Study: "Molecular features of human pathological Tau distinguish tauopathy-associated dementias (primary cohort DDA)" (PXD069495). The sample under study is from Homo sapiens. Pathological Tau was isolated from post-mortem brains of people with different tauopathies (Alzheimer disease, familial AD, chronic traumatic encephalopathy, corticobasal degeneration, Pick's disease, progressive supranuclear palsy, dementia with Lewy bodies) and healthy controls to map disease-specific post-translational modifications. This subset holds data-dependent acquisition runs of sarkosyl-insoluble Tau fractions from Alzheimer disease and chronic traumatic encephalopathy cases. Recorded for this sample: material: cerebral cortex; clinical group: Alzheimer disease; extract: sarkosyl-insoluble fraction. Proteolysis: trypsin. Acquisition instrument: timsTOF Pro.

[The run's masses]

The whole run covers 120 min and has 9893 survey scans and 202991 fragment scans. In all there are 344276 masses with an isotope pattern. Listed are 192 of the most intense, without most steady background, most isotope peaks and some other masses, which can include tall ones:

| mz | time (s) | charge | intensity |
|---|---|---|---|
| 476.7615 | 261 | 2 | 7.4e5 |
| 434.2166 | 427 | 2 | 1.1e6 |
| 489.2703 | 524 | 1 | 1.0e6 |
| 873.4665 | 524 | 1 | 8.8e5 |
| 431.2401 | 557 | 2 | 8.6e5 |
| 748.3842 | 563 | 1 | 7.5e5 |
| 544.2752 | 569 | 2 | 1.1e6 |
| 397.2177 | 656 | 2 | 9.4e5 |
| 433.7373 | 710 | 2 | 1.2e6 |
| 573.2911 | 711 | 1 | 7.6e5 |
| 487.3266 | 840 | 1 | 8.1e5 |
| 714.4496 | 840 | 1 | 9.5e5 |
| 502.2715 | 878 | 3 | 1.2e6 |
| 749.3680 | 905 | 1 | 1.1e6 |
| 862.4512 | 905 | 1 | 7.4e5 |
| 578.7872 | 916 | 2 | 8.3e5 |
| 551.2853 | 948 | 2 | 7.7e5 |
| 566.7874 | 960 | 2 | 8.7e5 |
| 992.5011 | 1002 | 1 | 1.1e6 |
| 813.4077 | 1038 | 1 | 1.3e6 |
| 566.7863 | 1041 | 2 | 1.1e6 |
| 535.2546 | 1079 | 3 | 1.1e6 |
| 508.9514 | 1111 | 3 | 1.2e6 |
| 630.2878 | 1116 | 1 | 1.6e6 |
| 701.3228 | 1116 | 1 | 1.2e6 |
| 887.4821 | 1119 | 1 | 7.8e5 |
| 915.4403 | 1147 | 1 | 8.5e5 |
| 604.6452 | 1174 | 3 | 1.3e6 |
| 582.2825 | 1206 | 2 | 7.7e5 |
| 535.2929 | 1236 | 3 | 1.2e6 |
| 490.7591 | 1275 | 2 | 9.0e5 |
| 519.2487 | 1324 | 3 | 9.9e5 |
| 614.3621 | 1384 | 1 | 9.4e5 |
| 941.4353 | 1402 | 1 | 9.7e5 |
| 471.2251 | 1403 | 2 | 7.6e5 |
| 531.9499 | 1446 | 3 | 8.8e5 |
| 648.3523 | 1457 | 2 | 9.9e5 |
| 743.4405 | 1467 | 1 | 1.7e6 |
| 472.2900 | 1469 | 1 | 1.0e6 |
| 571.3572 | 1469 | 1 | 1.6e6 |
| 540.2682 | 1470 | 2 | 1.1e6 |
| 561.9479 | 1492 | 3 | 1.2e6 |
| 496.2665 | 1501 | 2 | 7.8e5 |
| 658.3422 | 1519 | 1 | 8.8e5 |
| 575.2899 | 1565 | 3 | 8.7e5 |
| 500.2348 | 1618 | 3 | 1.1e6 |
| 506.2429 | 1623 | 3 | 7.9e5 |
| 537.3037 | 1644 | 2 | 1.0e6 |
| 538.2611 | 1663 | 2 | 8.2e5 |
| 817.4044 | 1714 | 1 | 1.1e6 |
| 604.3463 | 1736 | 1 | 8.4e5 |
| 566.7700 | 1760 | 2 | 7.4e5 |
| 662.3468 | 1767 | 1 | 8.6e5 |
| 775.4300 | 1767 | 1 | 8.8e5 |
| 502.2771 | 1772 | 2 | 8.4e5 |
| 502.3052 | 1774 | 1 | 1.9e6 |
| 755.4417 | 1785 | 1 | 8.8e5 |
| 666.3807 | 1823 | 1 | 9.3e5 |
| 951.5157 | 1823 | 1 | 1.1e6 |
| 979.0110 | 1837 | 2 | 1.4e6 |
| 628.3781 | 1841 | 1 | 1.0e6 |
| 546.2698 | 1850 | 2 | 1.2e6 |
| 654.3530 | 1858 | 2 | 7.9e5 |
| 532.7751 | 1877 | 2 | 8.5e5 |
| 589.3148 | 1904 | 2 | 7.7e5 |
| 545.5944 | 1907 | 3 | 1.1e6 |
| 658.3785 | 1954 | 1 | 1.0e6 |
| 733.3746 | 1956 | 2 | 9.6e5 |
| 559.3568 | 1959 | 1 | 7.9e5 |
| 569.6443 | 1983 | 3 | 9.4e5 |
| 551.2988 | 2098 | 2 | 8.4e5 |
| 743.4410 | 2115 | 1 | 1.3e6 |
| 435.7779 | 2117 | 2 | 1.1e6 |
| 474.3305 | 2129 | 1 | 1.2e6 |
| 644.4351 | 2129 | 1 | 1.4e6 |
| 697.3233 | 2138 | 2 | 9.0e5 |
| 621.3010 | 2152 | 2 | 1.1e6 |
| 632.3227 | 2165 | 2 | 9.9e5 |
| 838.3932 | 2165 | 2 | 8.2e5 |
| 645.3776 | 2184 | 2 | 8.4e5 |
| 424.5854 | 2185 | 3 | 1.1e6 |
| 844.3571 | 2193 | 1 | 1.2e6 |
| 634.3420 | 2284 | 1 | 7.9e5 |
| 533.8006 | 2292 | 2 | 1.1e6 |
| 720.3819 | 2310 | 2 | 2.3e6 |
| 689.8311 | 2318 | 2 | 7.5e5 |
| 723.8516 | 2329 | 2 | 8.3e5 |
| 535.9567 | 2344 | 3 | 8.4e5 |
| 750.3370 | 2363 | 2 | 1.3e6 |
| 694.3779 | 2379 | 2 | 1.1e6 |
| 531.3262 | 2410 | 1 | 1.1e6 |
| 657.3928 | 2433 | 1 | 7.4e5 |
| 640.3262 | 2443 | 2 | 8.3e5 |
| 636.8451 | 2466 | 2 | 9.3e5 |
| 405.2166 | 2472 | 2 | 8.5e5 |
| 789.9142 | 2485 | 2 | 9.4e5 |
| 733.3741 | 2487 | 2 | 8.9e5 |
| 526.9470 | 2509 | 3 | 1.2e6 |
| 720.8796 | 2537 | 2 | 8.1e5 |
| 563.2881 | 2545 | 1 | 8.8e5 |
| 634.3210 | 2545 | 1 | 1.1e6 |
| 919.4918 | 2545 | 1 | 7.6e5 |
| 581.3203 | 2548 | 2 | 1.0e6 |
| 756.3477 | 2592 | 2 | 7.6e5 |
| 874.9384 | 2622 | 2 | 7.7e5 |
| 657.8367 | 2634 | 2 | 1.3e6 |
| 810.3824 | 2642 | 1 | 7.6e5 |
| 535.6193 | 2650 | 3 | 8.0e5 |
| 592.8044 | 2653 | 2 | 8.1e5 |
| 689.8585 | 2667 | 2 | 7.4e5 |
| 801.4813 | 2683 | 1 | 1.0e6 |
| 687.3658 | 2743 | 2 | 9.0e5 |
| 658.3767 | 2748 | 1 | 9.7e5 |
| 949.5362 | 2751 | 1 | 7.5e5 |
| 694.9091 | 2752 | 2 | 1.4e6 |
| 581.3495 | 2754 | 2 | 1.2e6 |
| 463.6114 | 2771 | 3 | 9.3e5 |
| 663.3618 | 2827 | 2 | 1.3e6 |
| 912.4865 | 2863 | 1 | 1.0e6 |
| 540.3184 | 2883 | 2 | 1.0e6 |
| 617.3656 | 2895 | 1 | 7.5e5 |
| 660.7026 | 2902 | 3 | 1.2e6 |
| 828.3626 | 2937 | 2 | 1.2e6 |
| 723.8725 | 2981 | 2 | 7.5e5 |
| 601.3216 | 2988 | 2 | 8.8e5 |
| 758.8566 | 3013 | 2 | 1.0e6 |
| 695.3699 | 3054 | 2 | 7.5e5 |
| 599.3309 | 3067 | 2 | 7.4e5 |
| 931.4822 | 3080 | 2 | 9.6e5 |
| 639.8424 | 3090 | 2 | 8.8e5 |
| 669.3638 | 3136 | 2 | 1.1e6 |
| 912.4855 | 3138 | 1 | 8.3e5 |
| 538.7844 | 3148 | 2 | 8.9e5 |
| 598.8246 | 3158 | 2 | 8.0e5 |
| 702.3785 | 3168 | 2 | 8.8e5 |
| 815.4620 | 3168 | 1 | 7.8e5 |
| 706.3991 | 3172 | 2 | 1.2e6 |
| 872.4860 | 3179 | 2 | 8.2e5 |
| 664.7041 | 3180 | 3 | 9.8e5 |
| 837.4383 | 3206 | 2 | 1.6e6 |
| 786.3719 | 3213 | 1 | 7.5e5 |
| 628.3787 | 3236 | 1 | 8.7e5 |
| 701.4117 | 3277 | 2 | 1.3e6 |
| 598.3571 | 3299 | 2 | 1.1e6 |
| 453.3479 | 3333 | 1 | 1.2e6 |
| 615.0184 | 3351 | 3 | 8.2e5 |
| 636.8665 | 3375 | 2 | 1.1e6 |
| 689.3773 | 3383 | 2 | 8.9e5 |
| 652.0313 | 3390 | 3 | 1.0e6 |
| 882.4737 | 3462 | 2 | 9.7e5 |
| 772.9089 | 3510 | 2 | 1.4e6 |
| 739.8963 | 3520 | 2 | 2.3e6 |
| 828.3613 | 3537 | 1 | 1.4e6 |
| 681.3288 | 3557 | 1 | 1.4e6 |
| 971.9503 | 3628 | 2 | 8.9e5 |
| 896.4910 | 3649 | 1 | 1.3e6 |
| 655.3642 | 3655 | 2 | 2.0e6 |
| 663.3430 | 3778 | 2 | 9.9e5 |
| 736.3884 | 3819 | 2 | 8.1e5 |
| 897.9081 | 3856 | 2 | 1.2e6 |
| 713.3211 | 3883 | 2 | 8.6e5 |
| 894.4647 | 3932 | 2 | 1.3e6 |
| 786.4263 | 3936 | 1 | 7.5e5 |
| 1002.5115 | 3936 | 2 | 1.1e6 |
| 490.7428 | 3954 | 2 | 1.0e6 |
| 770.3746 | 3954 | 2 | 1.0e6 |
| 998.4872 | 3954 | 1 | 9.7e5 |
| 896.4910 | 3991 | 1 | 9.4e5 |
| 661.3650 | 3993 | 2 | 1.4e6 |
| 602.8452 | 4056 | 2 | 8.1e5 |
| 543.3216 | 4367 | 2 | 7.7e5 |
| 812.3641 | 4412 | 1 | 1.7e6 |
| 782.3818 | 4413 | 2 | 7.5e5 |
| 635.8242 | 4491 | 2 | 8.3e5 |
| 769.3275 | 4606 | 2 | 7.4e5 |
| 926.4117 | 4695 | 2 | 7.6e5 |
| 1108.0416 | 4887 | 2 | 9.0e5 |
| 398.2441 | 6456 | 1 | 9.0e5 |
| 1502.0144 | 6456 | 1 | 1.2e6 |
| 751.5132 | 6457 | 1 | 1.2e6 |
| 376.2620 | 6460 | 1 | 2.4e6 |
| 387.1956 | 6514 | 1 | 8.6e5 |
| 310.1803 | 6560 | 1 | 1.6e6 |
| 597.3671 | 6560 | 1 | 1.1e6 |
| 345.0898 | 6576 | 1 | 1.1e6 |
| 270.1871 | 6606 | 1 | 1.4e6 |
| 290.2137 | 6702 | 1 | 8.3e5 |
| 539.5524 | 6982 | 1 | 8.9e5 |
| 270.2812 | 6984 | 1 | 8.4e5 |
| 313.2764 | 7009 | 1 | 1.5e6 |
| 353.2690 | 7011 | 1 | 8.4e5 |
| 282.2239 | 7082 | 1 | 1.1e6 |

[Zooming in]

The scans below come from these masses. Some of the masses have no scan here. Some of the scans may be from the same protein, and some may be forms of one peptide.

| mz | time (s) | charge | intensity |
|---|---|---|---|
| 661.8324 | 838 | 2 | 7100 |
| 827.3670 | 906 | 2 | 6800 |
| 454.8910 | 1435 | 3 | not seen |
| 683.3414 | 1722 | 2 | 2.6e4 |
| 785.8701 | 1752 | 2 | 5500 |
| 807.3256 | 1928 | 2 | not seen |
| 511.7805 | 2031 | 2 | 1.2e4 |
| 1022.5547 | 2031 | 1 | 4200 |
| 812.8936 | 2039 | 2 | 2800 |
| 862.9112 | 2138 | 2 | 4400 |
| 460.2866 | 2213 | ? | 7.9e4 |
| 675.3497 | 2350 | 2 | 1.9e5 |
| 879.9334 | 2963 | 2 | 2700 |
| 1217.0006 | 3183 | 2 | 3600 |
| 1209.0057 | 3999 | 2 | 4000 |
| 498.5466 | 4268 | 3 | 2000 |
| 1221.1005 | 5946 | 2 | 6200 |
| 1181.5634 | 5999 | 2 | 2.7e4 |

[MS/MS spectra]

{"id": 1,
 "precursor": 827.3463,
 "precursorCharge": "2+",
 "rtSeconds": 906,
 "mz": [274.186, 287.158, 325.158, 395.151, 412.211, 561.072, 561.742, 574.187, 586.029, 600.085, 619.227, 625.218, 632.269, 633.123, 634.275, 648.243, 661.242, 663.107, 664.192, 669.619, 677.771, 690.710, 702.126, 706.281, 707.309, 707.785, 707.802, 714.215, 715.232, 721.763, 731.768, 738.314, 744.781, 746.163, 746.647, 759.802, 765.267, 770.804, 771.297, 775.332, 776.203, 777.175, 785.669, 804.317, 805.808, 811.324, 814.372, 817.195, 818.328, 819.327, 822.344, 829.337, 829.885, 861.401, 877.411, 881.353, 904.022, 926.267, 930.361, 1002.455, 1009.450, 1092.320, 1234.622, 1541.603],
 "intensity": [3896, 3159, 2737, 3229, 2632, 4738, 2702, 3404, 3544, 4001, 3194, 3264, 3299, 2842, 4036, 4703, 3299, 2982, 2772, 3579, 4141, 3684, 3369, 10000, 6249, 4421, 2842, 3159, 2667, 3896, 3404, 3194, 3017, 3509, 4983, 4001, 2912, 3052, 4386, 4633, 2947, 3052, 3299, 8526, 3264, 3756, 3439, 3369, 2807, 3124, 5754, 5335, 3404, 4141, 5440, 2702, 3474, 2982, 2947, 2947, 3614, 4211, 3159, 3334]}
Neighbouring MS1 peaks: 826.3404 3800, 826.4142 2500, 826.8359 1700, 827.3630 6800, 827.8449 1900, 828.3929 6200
Matches: {"IEC[+71.0371]DDKGDGSC[+71.0371]DVR": "99%"}
Source protein: Filamin-A (FLNA, P21333) (or a close relative)
Annotated peaks:
274.186 → y2
561.742 → y10++
632.269 → y5-H2O
706.281 → y12++
707.309 → y6
731.768 → b13-NH3++
770.804 → y13++
775.332 → b6
804.317 → y7-H2O
818.328 → precursor-H2O++
822.344 → y7
930.361 → b8-NH3

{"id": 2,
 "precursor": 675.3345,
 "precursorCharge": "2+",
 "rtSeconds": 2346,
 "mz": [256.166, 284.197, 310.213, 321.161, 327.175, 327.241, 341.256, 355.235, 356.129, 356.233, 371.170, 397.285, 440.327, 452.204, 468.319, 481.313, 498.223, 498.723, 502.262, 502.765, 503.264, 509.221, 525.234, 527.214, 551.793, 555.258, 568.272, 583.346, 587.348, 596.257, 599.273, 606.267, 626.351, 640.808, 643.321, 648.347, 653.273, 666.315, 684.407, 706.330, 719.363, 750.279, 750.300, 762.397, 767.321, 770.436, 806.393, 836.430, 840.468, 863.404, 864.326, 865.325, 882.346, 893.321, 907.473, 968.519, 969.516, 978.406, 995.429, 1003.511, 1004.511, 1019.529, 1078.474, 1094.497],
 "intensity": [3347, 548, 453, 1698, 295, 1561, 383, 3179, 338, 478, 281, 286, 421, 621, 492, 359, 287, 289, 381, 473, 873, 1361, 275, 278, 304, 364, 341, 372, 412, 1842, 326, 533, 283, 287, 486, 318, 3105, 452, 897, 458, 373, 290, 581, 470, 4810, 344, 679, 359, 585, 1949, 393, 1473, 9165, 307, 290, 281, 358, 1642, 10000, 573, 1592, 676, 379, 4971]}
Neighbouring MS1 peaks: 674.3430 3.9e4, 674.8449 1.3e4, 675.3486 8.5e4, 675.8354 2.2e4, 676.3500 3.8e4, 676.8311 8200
Matches: {"AALVIDNGSGMC[+71.0371]K": "99%"}
Source protein: Actin, cytoplasmic 2 (ACTG1, P63261)
Annotated peaks:
256.166 → b3
284.197 → int(ALV)
321.161 → y2
327.241 → a4
355.235 → b4
397.285 → int(ALVI)
440.327 → a5
452.204 → y3
468.319 → b5
498.223 → y9++
498.723 → y9++ iso1
509.221 → y4
583.346 → b6
596.257 → y5
653.273 → y6
750.300 → y7-NH3
767.321 → y7
864.326 → y8-H2O
865.325 → y8-NH3
882.346 → y8
978.406 → y9-NH3
995.429 → y9
1094.497 → y10

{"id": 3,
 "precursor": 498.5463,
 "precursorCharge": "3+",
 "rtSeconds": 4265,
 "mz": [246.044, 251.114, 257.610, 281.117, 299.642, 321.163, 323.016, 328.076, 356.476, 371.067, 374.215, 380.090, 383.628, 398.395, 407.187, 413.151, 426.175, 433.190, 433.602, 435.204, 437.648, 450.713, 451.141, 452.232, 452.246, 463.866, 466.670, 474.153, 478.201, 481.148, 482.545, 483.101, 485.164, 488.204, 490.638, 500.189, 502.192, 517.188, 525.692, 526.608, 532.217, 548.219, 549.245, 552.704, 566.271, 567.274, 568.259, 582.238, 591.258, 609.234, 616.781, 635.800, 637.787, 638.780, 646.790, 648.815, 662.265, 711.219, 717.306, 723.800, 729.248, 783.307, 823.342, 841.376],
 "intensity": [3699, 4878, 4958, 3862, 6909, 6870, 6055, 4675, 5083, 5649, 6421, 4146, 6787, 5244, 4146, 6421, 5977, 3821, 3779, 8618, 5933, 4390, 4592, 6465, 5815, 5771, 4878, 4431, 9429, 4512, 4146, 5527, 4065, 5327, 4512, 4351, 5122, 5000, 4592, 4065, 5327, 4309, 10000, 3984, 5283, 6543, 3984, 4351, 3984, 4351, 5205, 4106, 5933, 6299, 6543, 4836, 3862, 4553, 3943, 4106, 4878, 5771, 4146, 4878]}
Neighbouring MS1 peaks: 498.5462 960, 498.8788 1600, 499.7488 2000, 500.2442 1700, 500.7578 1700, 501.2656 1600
Matches: {"LSNDMM[+15.9949]GSYAEMK via the M+1 peak": "30%", "LSNDM[+15.9949]MGSYAEMK via the M+1 peak": "15%", "another sequence or form": "55%"}
These differ only in where the modification sits.
Source protein: Apolipoprotein B-100 (APOB, P04114), if the peptide is right
Annotated peaks under the best match:
532.217 → y9++

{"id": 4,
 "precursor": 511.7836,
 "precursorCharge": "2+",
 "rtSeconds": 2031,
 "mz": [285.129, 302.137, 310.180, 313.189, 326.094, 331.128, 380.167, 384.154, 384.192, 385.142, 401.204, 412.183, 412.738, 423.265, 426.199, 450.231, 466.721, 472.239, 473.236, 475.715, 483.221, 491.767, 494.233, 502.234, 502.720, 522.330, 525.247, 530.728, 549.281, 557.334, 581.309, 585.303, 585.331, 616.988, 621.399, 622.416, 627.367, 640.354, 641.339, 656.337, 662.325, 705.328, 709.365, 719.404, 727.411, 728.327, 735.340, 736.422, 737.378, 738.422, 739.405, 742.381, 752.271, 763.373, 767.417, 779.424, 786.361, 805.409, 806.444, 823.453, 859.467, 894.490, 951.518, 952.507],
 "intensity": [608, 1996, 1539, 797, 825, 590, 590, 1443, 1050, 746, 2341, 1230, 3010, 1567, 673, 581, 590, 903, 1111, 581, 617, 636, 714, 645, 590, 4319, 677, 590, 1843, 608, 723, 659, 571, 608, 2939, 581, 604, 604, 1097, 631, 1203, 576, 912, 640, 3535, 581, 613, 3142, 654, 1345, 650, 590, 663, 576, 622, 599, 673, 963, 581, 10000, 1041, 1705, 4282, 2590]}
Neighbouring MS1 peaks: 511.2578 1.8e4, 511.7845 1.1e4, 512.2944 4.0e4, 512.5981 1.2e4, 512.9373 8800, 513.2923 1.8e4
Matches: {"AGASDVVLYK": "99%"}
Source protein: Phenylalanine--tRNA ligase beta subunit (FARSB, Q9NSD9)
Annotated peaks:
302.137 → int(SDV)
310.180 → y2
331.128 → int(GASD)
384.154 → b5-H2O
401.204 → int(SDVV)
423.265 → y3
483.221 → b6-H2O
522.330 → y4
621.399 → y5
719.404 → y6-NH3
736.422 → y6
806.444 → y7-NH3
823.453 → y7
894.490 → y8
951.518 → y9

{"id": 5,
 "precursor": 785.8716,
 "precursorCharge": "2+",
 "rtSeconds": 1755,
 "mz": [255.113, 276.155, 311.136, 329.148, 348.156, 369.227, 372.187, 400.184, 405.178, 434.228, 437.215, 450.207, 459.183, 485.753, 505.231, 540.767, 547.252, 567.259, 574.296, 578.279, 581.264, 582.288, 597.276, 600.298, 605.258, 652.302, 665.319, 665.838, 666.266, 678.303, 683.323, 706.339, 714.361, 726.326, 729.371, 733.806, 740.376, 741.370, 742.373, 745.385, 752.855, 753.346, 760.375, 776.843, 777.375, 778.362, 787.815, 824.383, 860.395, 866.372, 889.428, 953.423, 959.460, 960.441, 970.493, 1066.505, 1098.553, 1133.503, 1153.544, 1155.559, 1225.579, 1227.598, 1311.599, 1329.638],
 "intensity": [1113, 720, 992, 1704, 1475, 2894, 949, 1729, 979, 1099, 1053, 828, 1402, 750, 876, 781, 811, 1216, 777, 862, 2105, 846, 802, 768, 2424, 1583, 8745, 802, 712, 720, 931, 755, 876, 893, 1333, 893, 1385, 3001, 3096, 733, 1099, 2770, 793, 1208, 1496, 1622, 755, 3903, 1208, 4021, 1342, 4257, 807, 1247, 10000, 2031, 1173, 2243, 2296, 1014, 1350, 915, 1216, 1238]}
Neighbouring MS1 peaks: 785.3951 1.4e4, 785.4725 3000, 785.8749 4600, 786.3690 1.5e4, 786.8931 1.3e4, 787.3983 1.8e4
Matches: {"TSASASLEATAM[+15.9949]GTEK": "99%"}
Source protein: Vexin (VXN, Q8TAG6)
Annotated peaks:
276.155 → y2
329.148 → b4-H2O
400.184 → b5-H2O
434.228 → y4
505.231 → b6
581.264 → y5
600.298 → b7-H2O
652.302 → y6
683.323 → y14-NH3++
726.326 → y15-H2O++
753.346 → y7
824.383 → y8
889.428 → y9-CH4SO
953.423 → y9
1066.505 → y10
1153.544 → y11
1311.599 → y13

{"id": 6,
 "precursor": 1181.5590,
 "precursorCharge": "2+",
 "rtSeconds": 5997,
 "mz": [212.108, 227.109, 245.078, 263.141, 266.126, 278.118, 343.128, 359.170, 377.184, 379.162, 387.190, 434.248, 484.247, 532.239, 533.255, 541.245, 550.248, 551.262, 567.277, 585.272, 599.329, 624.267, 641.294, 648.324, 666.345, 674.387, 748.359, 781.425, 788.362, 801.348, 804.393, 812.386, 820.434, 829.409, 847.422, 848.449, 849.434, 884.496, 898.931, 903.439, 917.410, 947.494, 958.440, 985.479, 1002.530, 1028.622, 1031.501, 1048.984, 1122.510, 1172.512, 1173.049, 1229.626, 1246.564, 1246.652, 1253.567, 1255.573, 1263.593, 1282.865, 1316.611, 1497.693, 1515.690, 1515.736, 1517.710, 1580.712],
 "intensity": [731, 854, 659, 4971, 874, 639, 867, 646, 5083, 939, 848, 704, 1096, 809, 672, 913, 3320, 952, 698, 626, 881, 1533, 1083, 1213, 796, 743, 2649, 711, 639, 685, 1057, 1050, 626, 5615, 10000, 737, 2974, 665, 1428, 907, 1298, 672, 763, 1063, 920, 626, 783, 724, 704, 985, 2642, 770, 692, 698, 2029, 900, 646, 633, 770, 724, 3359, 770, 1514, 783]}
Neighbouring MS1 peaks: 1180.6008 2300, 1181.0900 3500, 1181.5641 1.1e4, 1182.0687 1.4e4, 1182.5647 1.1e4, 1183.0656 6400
Matches: {"YSIGEPTVPSTLAEEFTYNPF": "90%"}
Source protein: Hydroxyacylglutathione hydrolase, mitochondrial (HAGH, Q16775)
Annotated peaks:
263.141 → y2
359.170 → y3-H2O
377.184 → y3
379.162 → int(TYN)
387.190 → int(SIGE)
532.239 → b5-H2O
550.248 → b5
624.267 → y5-NH3
641.294 → y5
748.359 → b7
788.362 → y6
829.409 → b8-H2O
847.422 → b8
917.410 → y7
1031.501 → b10
1173.049 → precursor-NH3++
1497.693 → y13-H2O
1515.690 → y13

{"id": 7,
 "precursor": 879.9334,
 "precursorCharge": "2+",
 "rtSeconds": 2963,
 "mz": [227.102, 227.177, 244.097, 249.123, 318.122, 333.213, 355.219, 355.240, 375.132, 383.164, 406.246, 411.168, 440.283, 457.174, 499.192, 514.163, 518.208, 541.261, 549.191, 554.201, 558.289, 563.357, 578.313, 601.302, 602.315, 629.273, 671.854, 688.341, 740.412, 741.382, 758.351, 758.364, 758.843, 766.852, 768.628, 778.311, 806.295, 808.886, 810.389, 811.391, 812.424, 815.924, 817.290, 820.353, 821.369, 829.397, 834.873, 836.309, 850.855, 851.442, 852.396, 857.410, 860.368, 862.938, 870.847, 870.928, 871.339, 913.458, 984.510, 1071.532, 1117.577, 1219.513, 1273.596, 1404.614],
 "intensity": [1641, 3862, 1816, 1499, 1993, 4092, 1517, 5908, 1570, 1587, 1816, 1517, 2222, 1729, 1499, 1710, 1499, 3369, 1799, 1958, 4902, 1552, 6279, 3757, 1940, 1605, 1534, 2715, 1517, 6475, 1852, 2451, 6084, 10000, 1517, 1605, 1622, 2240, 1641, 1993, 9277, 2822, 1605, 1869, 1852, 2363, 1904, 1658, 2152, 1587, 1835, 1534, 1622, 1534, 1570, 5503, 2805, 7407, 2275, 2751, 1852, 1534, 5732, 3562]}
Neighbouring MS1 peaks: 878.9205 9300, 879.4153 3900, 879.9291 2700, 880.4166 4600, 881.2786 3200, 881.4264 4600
Matches: {"LLQMDSSATAYGSTVSK": "99%"}
Source protein: Apolipoprotein B-100 (APOB, P04114)
Annotated peaks:
227.177 → b2
333.213 → y3
355.240 → b3
375.132 → int(QMD)
578.313 → y6
601.302 → b5
688.341 → b6
741.382 → y7
758.351 → b7-NH3
766.852 → y15++
812.424 → y8
870.928 → precursor-H2O++
913.458 → y9
984.510 → y10
1071.532 → y11
1273.596 → y13
1404.614 → y14

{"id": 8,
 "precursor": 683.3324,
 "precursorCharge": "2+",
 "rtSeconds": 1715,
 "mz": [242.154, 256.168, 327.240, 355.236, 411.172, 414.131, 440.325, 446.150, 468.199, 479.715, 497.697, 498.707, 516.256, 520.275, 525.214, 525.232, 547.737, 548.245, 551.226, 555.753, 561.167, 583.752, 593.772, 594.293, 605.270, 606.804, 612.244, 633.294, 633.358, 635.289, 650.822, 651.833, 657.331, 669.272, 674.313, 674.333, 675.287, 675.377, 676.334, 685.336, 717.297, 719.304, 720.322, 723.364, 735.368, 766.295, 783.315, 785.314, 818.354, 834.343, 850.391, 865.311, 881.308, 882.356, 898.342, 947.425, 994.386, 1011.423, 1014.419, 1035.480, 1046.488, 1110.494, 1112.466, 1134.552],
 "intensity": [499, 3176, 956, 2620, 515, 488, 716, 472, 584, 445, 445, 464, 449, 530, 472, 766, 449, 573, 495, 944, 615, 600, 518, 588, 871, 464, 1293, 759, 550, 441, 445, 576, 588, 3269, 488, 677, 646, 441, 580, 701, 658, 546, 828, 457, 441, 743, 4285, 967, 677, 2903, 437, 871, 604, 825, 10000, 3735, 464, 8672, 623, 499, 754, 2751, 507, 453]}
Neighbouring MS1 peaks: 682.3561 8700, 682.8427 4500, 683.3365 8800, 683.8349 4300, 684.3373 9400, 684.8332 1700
Against scan 2, the neutral mass is about 16.00 Da heavier. Shared peaks include scan 2's b3 and b4. Shifted by that mass: that scan's y3 to 468.199, y4 to 525.214, y5 to 612.244, y6 to 669.272, y7 to 783.315.
Matches: {"AALVIDNGSGM[+15.9949]C[+71.0371]K": "99%"}
Source protein: Actin, cytoplasmic 2 (ACTG1, P63261)
Annotated peaks:
256.168 → b3
327.240 → a4
355.236 → b4
468.199 → y3
497.697 → y9-NH3++
525.214 → y4
555.753 → y10++
605.270 → y6-CH4SO
612.244 → y5
669.272 → y6
674.333 → precursor-H2O++
766.295 → y7-NH3
783.315 → y7
834.343 → y8-CH4SO
881.308 → y8-NH3
898.342 → y8
947.425 → y9-CH4SO
994.386 → y9-NH3
1011.423 → y9
1110.494 → y10

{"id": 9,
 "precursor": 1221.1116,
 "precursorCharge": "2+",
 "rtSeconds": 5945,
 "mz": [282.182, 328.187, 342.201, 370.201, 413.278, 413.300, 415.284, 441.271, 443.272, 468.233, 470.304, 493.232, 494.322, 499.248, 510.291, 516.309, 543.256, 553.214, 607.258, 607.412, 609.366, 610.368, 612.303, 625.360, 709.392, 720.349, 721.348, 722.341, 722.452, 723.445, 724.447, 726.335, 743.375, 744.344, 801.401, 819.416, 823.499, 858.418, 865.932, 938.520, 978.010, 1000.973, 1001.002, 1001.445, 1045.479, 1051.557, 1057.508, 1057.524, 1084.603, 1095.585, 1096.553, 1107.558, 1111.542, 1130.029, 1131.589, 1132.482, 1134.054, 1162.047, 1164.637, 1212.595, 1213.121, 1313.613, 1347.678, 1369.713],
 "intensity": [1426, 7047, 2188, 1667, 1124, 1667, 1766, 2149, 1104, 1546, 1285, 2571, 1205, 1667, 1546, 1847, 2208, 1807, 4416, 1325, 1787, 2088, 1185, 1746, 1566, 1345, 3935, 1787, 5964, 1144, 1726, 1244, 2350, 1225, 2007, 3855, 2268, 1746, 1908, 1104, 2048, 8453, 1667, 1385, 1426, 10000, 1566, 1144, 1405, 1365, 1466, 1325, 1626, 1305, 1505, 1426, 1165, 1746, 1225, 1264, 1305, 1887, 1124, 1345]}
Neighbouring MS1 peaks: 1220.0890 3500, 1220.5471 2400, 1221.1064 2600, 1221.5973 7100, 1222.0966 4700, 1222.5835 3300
Matches: {"VEVLPALTDNYMYLVIDDETK": "90%"}
Source protein: Hydroxyacylglutathione hydrolase, mitochondrial (HAGH, Q16775)
Annotated peaks:
282.182 → int(LPA)
328.187 → b3
342.201 → int(EVL)
413.278 → a4
441.271 → b4
607.258 → y5
609.366 → b6
612.303 → int(PALTDN)
720.349 → y6
722.452 → b7
801.401 → y7-H2O
819.416 → y7
823.499 → b8
938.520 → b9
1000.973 → y17++
1057.524 → y18++
1212.595 → precursor-NH3++

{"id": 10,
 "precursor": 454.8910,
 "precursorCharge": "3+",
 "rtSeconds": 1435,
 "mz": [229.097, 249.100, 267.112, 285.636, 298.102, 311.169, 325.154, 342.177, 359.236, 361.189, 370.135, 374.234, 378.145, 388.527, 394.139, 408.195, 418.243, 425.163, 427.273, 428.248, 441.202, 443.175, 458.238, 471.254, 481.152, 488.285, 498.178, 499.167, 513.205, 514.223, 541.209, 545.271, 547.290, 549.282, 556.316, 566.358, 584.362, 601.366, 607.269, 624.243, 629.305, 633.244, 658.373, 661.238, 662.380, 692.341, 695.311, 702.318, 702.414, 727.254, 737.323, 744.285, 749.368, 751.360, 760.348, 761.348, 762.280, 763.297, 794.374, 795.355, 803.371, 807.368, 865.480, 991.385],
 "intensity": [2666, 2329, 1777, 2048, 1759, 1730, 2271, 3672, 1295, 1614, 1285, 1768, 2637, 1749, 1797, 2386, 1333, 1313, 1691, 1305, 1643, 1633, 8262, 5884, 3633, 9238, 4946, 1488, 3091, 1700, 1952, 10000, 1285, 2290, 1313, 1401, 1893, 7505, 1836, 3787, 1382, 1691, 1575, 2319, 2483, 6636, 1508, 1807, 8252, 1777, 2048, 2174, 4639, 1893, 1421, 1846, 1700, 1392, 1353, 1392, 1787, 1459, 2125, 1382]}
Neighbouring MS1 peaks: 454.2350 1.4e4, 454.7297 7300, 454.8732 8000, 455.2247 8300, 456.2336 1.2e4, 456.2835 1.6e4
Matches: {"C[+71.0371]GHEYTINNLK": "99%"}
Source protein: Hydroxyacylglutathione hydrolase, mitochondrial (HAGH, Q16775)
Annotated peaks:
342.177 → int(INN)
374.234 → y3
471.254 → y4-NH3
488.285 → y4
498.178 → b4
601.366 → y5
633.244 → a5
661.238 → b5
702.414 → y6
744.285 → b6-H2O
762.280 → b6
865.480 → y7

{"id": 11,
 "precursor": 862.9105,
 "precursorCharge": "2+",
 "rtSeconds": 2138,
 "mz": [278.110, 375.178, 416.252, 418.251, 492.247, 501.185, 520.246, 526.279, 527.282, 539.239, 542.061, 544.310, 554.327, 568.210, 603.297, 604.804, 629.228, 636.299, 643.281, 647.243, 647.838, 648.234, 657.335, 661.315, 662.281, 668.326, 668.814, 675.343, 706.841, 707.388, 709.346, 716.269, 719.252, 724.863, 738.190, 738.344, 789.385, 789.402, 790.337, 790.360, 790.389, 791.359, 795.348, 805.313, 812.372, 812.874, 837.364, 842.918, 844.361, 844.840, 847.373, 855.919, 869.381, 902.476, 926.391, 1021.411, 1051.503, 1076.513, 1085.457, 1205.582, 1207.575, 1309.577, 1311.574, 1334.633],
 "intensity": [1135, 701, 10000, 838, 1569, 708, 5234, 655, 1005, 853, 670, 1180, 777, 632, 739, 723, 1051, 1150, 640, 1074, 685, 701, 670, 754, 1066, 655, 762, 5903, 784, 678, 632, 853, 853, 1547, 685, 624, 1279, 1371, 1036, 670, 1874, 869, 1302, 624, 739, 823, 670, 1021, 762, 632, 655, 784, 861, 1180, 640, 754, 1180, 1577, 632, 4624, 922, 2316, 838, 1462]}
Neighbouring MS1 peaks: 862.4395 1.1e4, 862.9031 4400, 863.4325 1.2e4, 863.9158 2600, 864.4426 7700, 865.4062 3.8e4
Matches: {"NYLEPGKEC[+47.9847]VQPATK": "35%", "another sequence or form": "65%"}
Source protein: Sarcoplasmic/endoplasmic reticulum calcium ATPase 2 (ATP2A2, P16615), if the peptide is right
Annotated peaks:
278.110 → b2
416.252 → y4
492.247 → a4
520.246 → b4
527.282 → y5-NH3
544.310 → y5
603.297 → y11++
662.281 → int(PGKEC[+47.9847]V)
1051.503 → y9
1205.582 → y11
1309.577 → b11
1334.633 → y12

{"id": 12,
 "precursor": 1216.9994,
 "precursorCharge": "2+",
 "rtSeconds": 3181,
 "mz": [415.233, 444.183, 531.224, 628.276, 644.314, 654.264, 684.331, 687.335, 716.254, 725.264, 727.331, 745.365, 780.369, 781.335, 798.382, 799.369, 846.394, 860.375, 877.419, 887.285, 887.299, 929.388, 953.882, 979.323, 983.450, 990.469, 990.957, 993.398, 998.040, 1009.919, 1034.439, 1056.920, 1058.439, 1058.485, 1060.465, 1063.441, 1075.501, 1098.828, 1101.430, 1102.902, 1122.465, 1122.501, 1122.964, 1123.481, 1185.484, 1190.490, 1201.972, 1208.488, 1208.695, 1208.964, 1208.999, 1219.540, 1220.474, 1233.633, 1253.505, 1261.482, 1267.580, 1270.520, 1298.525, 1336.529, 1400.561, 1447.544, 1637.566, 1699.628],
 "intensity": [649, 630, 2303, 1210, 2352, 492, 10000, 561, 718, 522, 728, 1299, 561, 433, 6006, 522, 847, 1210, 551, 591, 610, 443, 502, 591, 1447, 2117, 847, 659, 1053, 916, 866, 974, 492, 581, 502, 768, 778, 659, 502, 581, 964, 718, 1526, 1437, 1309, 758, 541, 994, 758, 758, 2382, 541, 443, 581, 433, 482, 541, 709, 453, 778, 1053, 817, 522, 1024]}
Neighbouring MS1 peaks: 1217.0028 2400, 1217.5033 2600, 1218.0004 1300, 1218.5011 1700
Matches: {"[+42.0106]-M[+15.9949]LNNLTDC[+71.0371]EDGDGGANPGDGNPK": "99%"}
Source protein: Isoform 2 of Solute carrier family 12 member 5 (SLC12A5, Q9H2X9-2)
Annotated peaks:
415.233 → y4
531.224 → b4
644.314 → b5
684.331 → y7
727.331 → b6-H2O
745.365 → b6
780.369 → y8-H2O
781.335 → y8-NH3
798.382 → y8
860.375 → b7
983.450 → y11
1034.439 → b8
1056.920 → y21-H2O++
1122.465 → y22++
1122.964 → y22++ iso1
1208.488 → precursor-NH3++
1208.999 → precursor-NH3++ iso1
1253.505 → y14-NH3
1261.482 → b10-NH3
1270.520 → y14

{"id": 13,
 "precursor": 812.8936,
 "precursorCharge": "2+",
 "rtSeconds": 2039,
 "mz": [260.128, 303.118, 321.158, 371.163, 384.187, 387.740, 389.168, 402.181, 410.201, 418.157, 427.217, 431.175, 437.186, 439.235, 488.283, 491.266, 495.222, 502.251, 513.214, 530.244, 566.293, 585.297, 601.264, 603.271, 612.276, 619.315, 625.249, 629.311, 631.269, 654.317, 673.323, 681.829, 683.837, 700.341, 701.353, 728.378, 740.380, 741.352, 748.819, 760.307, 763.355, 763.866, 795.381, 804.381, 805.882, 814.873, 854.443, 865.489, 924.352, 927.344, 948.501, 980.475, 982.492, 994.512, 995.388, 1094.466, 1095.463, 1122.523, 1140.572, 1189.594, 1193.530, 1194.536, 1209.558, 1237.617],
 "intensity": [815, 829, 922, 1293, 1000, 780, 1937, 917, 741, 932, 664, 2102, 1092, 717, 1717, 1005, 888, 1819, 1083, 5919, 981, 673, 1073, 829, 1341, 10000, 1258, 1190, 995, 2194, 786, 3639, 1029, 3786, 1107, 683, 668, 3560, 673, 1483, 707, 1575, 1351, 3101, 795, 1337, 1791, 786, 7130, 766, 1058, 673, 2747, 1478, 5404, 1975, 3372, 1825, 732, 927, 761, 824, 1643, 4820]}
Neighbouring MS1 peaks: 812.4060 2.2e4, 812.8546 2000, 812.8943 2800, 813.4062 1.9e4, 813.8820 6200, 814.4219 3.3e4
Relative to scan 10, the neutral mass is about 262.12 Da heavier. The peaks in common include scan 10's y4 and y7. Moved by the same mass: that scan's b4 to 760.307 (b6 here).
Matches: {"VYC[+71.0371]GHEYTINNLK": "90%"}
Source protein: Hydroxyacylglutathione hydrolase, mitochondrial (HAGH, Q16775)
Annotated peaks:
437.186 → b3
488.283 → y4
566.293 → y9++
603.271 → a5
631.269 → b5
673.323 → y11-NH3++
681.829 → y11++
760.307 → b6
763.355 → y12++
804.381 → precursor-NH3++
865.489 → y7
994.512 → y8
Looks chimeric with: AGC[+71.0371]QVVAPSDMM[+15.9949]DGR (2+), giving b6 629.311, b7 700.341, y8 924.352, y9 995.388, y10 1094.466, y11 1193.530

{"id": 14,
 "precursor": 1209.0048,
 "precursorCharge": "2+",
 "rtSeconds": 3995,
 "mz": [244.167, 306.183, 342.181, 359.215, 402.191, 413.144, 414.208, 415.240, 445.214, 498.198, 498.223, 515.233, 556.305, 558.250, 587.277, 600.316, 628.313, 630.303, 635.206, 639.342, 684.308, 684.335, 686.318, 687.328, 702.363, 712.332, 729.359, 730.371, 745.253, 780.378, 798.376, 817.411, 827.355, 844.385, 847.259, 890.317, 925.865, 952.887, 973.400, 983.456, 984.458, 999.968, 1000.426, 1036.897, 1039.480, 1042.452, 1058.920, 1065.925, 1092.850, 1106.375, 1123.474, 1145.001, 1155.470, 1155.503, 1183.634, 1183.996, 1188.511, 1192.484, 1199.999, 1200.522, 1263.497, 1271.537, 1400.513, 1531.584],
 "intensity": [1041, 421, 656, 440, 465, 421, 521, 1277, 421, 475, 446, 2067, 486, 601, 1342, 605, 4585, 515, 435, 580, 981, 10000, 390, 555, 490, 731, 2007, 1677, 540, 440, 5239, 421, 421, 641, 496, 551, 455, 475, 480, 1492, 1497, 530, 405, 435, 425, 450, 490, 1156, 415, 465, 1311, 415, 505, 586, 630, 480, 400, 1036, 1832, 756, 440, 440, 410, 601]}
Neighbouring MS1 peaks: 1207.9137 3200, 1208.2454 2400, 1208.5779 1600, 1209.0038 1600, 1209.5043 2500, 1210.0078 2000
Relative to scan 12, this peptide measures about 15.99 Da lighter. The peaks in common include scan 12's y7, y8 and y11. Shifted by that mass: scan 12's b4 to 515.233, b5 to 628.313, b6 to 729.359, b7 to 844.385.
Matches: {"[+42.0106]-MLNNLTDC[+71.0371]EDGDGGANPGDGNPK": "99%"}
Source protein: Isoform 2 of Solute carrier family 12 member 5 (SLC12A5, Q9H2X9-2)
Annotated peaks:
244.167 → y2
498.198 → b4-NH3
515.233 → b4
587.277 → y6
600.316 → a5
628.313 → b5
684.335 → y7
712.332 → b6-NH3
729.359 → b6
780.378 → y8-H2O
798.376 → y8
827.355 → b7-NH3
844.385 → b7
983.456 → y11
984.458 → y11 iso1
1000.426 → b8-H2O
1065.925 → y21++
1155.503 → y13
1199.999 → precursor-H2O++
1531.584 → b14-NH3

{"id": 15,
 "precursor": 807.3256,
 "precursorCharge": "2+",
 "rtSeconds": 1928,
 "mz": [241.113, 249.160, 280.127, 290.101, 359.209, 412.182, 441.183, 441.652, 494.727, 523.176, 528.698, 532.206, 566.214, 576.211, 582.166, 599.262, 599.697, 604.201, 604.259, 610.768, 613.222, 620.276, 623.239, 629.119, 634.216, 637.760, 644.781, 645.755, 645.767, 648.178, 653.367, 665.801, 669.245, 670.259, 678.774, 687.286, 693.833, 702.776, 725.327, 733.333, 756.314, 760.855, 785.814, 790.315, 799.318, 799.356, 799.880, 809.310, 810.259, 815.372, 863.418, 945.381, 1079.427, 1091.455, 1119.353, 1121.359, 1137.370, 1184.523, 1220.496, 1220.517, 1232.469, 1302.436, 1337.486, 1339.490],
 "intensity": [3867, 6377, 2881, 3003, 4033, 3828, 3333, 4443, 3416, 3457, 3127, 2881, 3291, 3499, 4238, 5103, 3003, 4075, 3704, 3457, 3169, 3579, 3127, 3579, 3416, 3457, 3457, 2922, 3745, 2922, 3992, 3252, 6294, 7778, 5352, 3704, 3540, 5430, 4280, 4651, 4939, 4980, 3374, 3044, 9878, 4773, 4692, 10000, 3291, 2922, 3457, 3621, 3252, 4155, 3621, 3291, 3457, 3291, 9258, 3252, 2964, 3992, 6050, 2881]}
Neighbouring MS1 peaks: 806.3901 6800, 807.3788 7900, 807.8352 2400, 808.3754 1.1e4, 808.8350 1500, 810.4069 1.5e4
Matches: {"YILSC[+71.0371]HC[+71.0371]EEC[+71.0371]NS": "90%"}
Source protein: Norrin (NDP, Q00604)
Annotated peaks:
249.160 → a2
523.176 → y4
604.201 → y9-NH3++
610.768 → b9++
634.216 → y5-H2O
669.245 → y10++
1091.455 → b8
1119.353 → y8-H2O
1137.370 → y8
1220.517 → b9
1337.486 → y10

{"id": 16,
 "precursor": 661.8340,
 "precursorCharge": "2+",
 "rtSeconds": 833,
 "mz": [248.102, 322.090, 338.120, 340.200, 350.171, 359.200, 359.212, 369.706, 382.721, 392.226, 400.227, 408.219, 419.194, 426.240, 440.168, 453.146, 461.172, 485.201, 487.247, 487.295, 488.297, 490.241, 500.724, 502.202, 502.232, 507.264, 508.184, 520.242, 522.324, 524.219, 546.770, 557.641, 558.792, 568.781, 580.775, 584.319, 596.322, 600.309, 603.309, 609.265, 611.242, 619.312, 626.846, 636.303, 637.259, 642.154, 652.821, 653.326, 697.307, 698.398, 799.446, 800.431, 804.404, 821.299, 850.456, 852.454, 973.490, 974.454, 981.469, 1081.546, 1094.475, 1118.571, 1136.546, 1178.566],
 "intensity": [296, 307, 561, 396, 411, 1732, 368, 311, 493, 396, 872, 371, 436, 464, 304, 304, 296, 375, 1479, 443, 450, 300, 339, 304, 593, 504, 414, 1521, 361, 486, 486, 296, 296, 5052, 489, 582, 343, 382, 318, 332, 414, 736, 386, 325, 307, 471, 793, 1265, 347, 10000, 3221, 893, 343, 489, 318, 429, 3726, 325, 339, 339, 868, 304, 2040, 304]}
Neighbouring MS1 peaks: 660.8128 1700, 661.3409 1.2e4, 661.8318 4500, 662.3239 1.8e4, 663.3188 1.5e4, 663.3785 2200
Matches: {"SVYC[+71.0371]TPNKPSR": "99%"}
Source protein: Sarcoplasmic/endoplasmic reticulum calcium ATPase 2 (ATP2A2, P16615)
Annotated peaks:
338.120 → int(YC[+71.0371])
340.200 → int(PNK)
350.171 → b3
359.200 → y3
400.227 → y7++
487.247 → y8++
487.295 → y4
524.219 → b4
568.781 → y9++
584.319 → y5-NH3
652.821 → precursor-H2O++
653.326 → precursor-NH3++
698.398 → y6
799.446 → y7
973.490 → y8
1136.546 → y9

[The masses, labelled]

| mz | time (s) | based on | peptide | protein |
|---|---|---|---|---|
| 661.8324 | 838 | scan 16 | SVYC[+71.0371]TPNKPSR | ATP2A2 |
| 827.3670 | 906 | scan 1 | IEC[+71.0371]DDKGDGSC[+71.0371]DVR | FLNA (or a close relative) |
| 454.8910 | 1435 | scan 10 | C[+71.0371]GHEYTINNLK | HAGH |
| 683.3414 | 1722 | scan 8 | AALVIDNGSGM[+15.9949]C[+71.0371]K | ACTG1 |
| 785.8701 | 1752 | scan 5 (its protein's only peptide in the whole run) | TSASASLEATAM[+15.9949]GTEK | VXN (rests on one peptide) |
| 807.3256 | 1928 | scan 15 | YILSC[+71.0371]HC[+71.0371]EEC[+71.0371]NS | NDP |
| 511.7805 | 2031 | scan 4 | AGASDVVLYK | FARSB |
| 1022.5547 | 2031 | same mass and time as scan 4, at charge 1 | AGASDVVLYK | FARSB |
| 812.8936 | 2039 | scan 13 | VYC[+71.0371]GHEYTINNLK | HAGH |
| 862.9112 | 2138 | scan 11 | NYLEPGKEC[+47.9847]VQPATK (only a guess) | ATP2A2, if the peptide is right |
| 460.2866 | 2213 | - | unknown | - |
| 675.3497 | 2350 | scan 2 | AALVIDNGSGMC[+71.0371]K | ACTG1 |
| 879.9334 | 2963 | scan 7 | LLQMDSSATAYGSTVSK | APOB |
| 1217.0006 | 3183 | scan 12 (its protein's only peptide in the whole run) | [+42.0106]-M[+15.9949]LNNLTDC[+71.0371]EDGDGGANPGDGNPK | SLC12A5 (rests on one peptide) |
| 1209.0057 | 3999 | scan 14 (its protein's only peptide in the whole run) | [+42.0106]-MLNNLTDC[+71.0371]EDGDGGANPGDGNPK | SLC12A5 (rests on one peptide) |
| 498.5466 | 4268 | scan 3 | LSNDMM[+15.9949]GSYAEMK via the M+1 peak (only a guess) | APOB, if the peptide is right |
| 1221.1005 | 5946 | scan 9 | VEVLPALTDNYMYLVIDDETK | HAGH |
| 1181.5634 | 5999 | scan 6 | YSIGEPTVPSTLAEEFTYNPF | HAGH |

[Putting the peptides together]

- Scans 6, 9, 10 and 13: 4 peptides of Hydroxyacylglutathione hydrolase, mitochondrial (HAGH, Q16775). These scans cover residues 51-71, 217-229 and 252-272 of its 308 residues.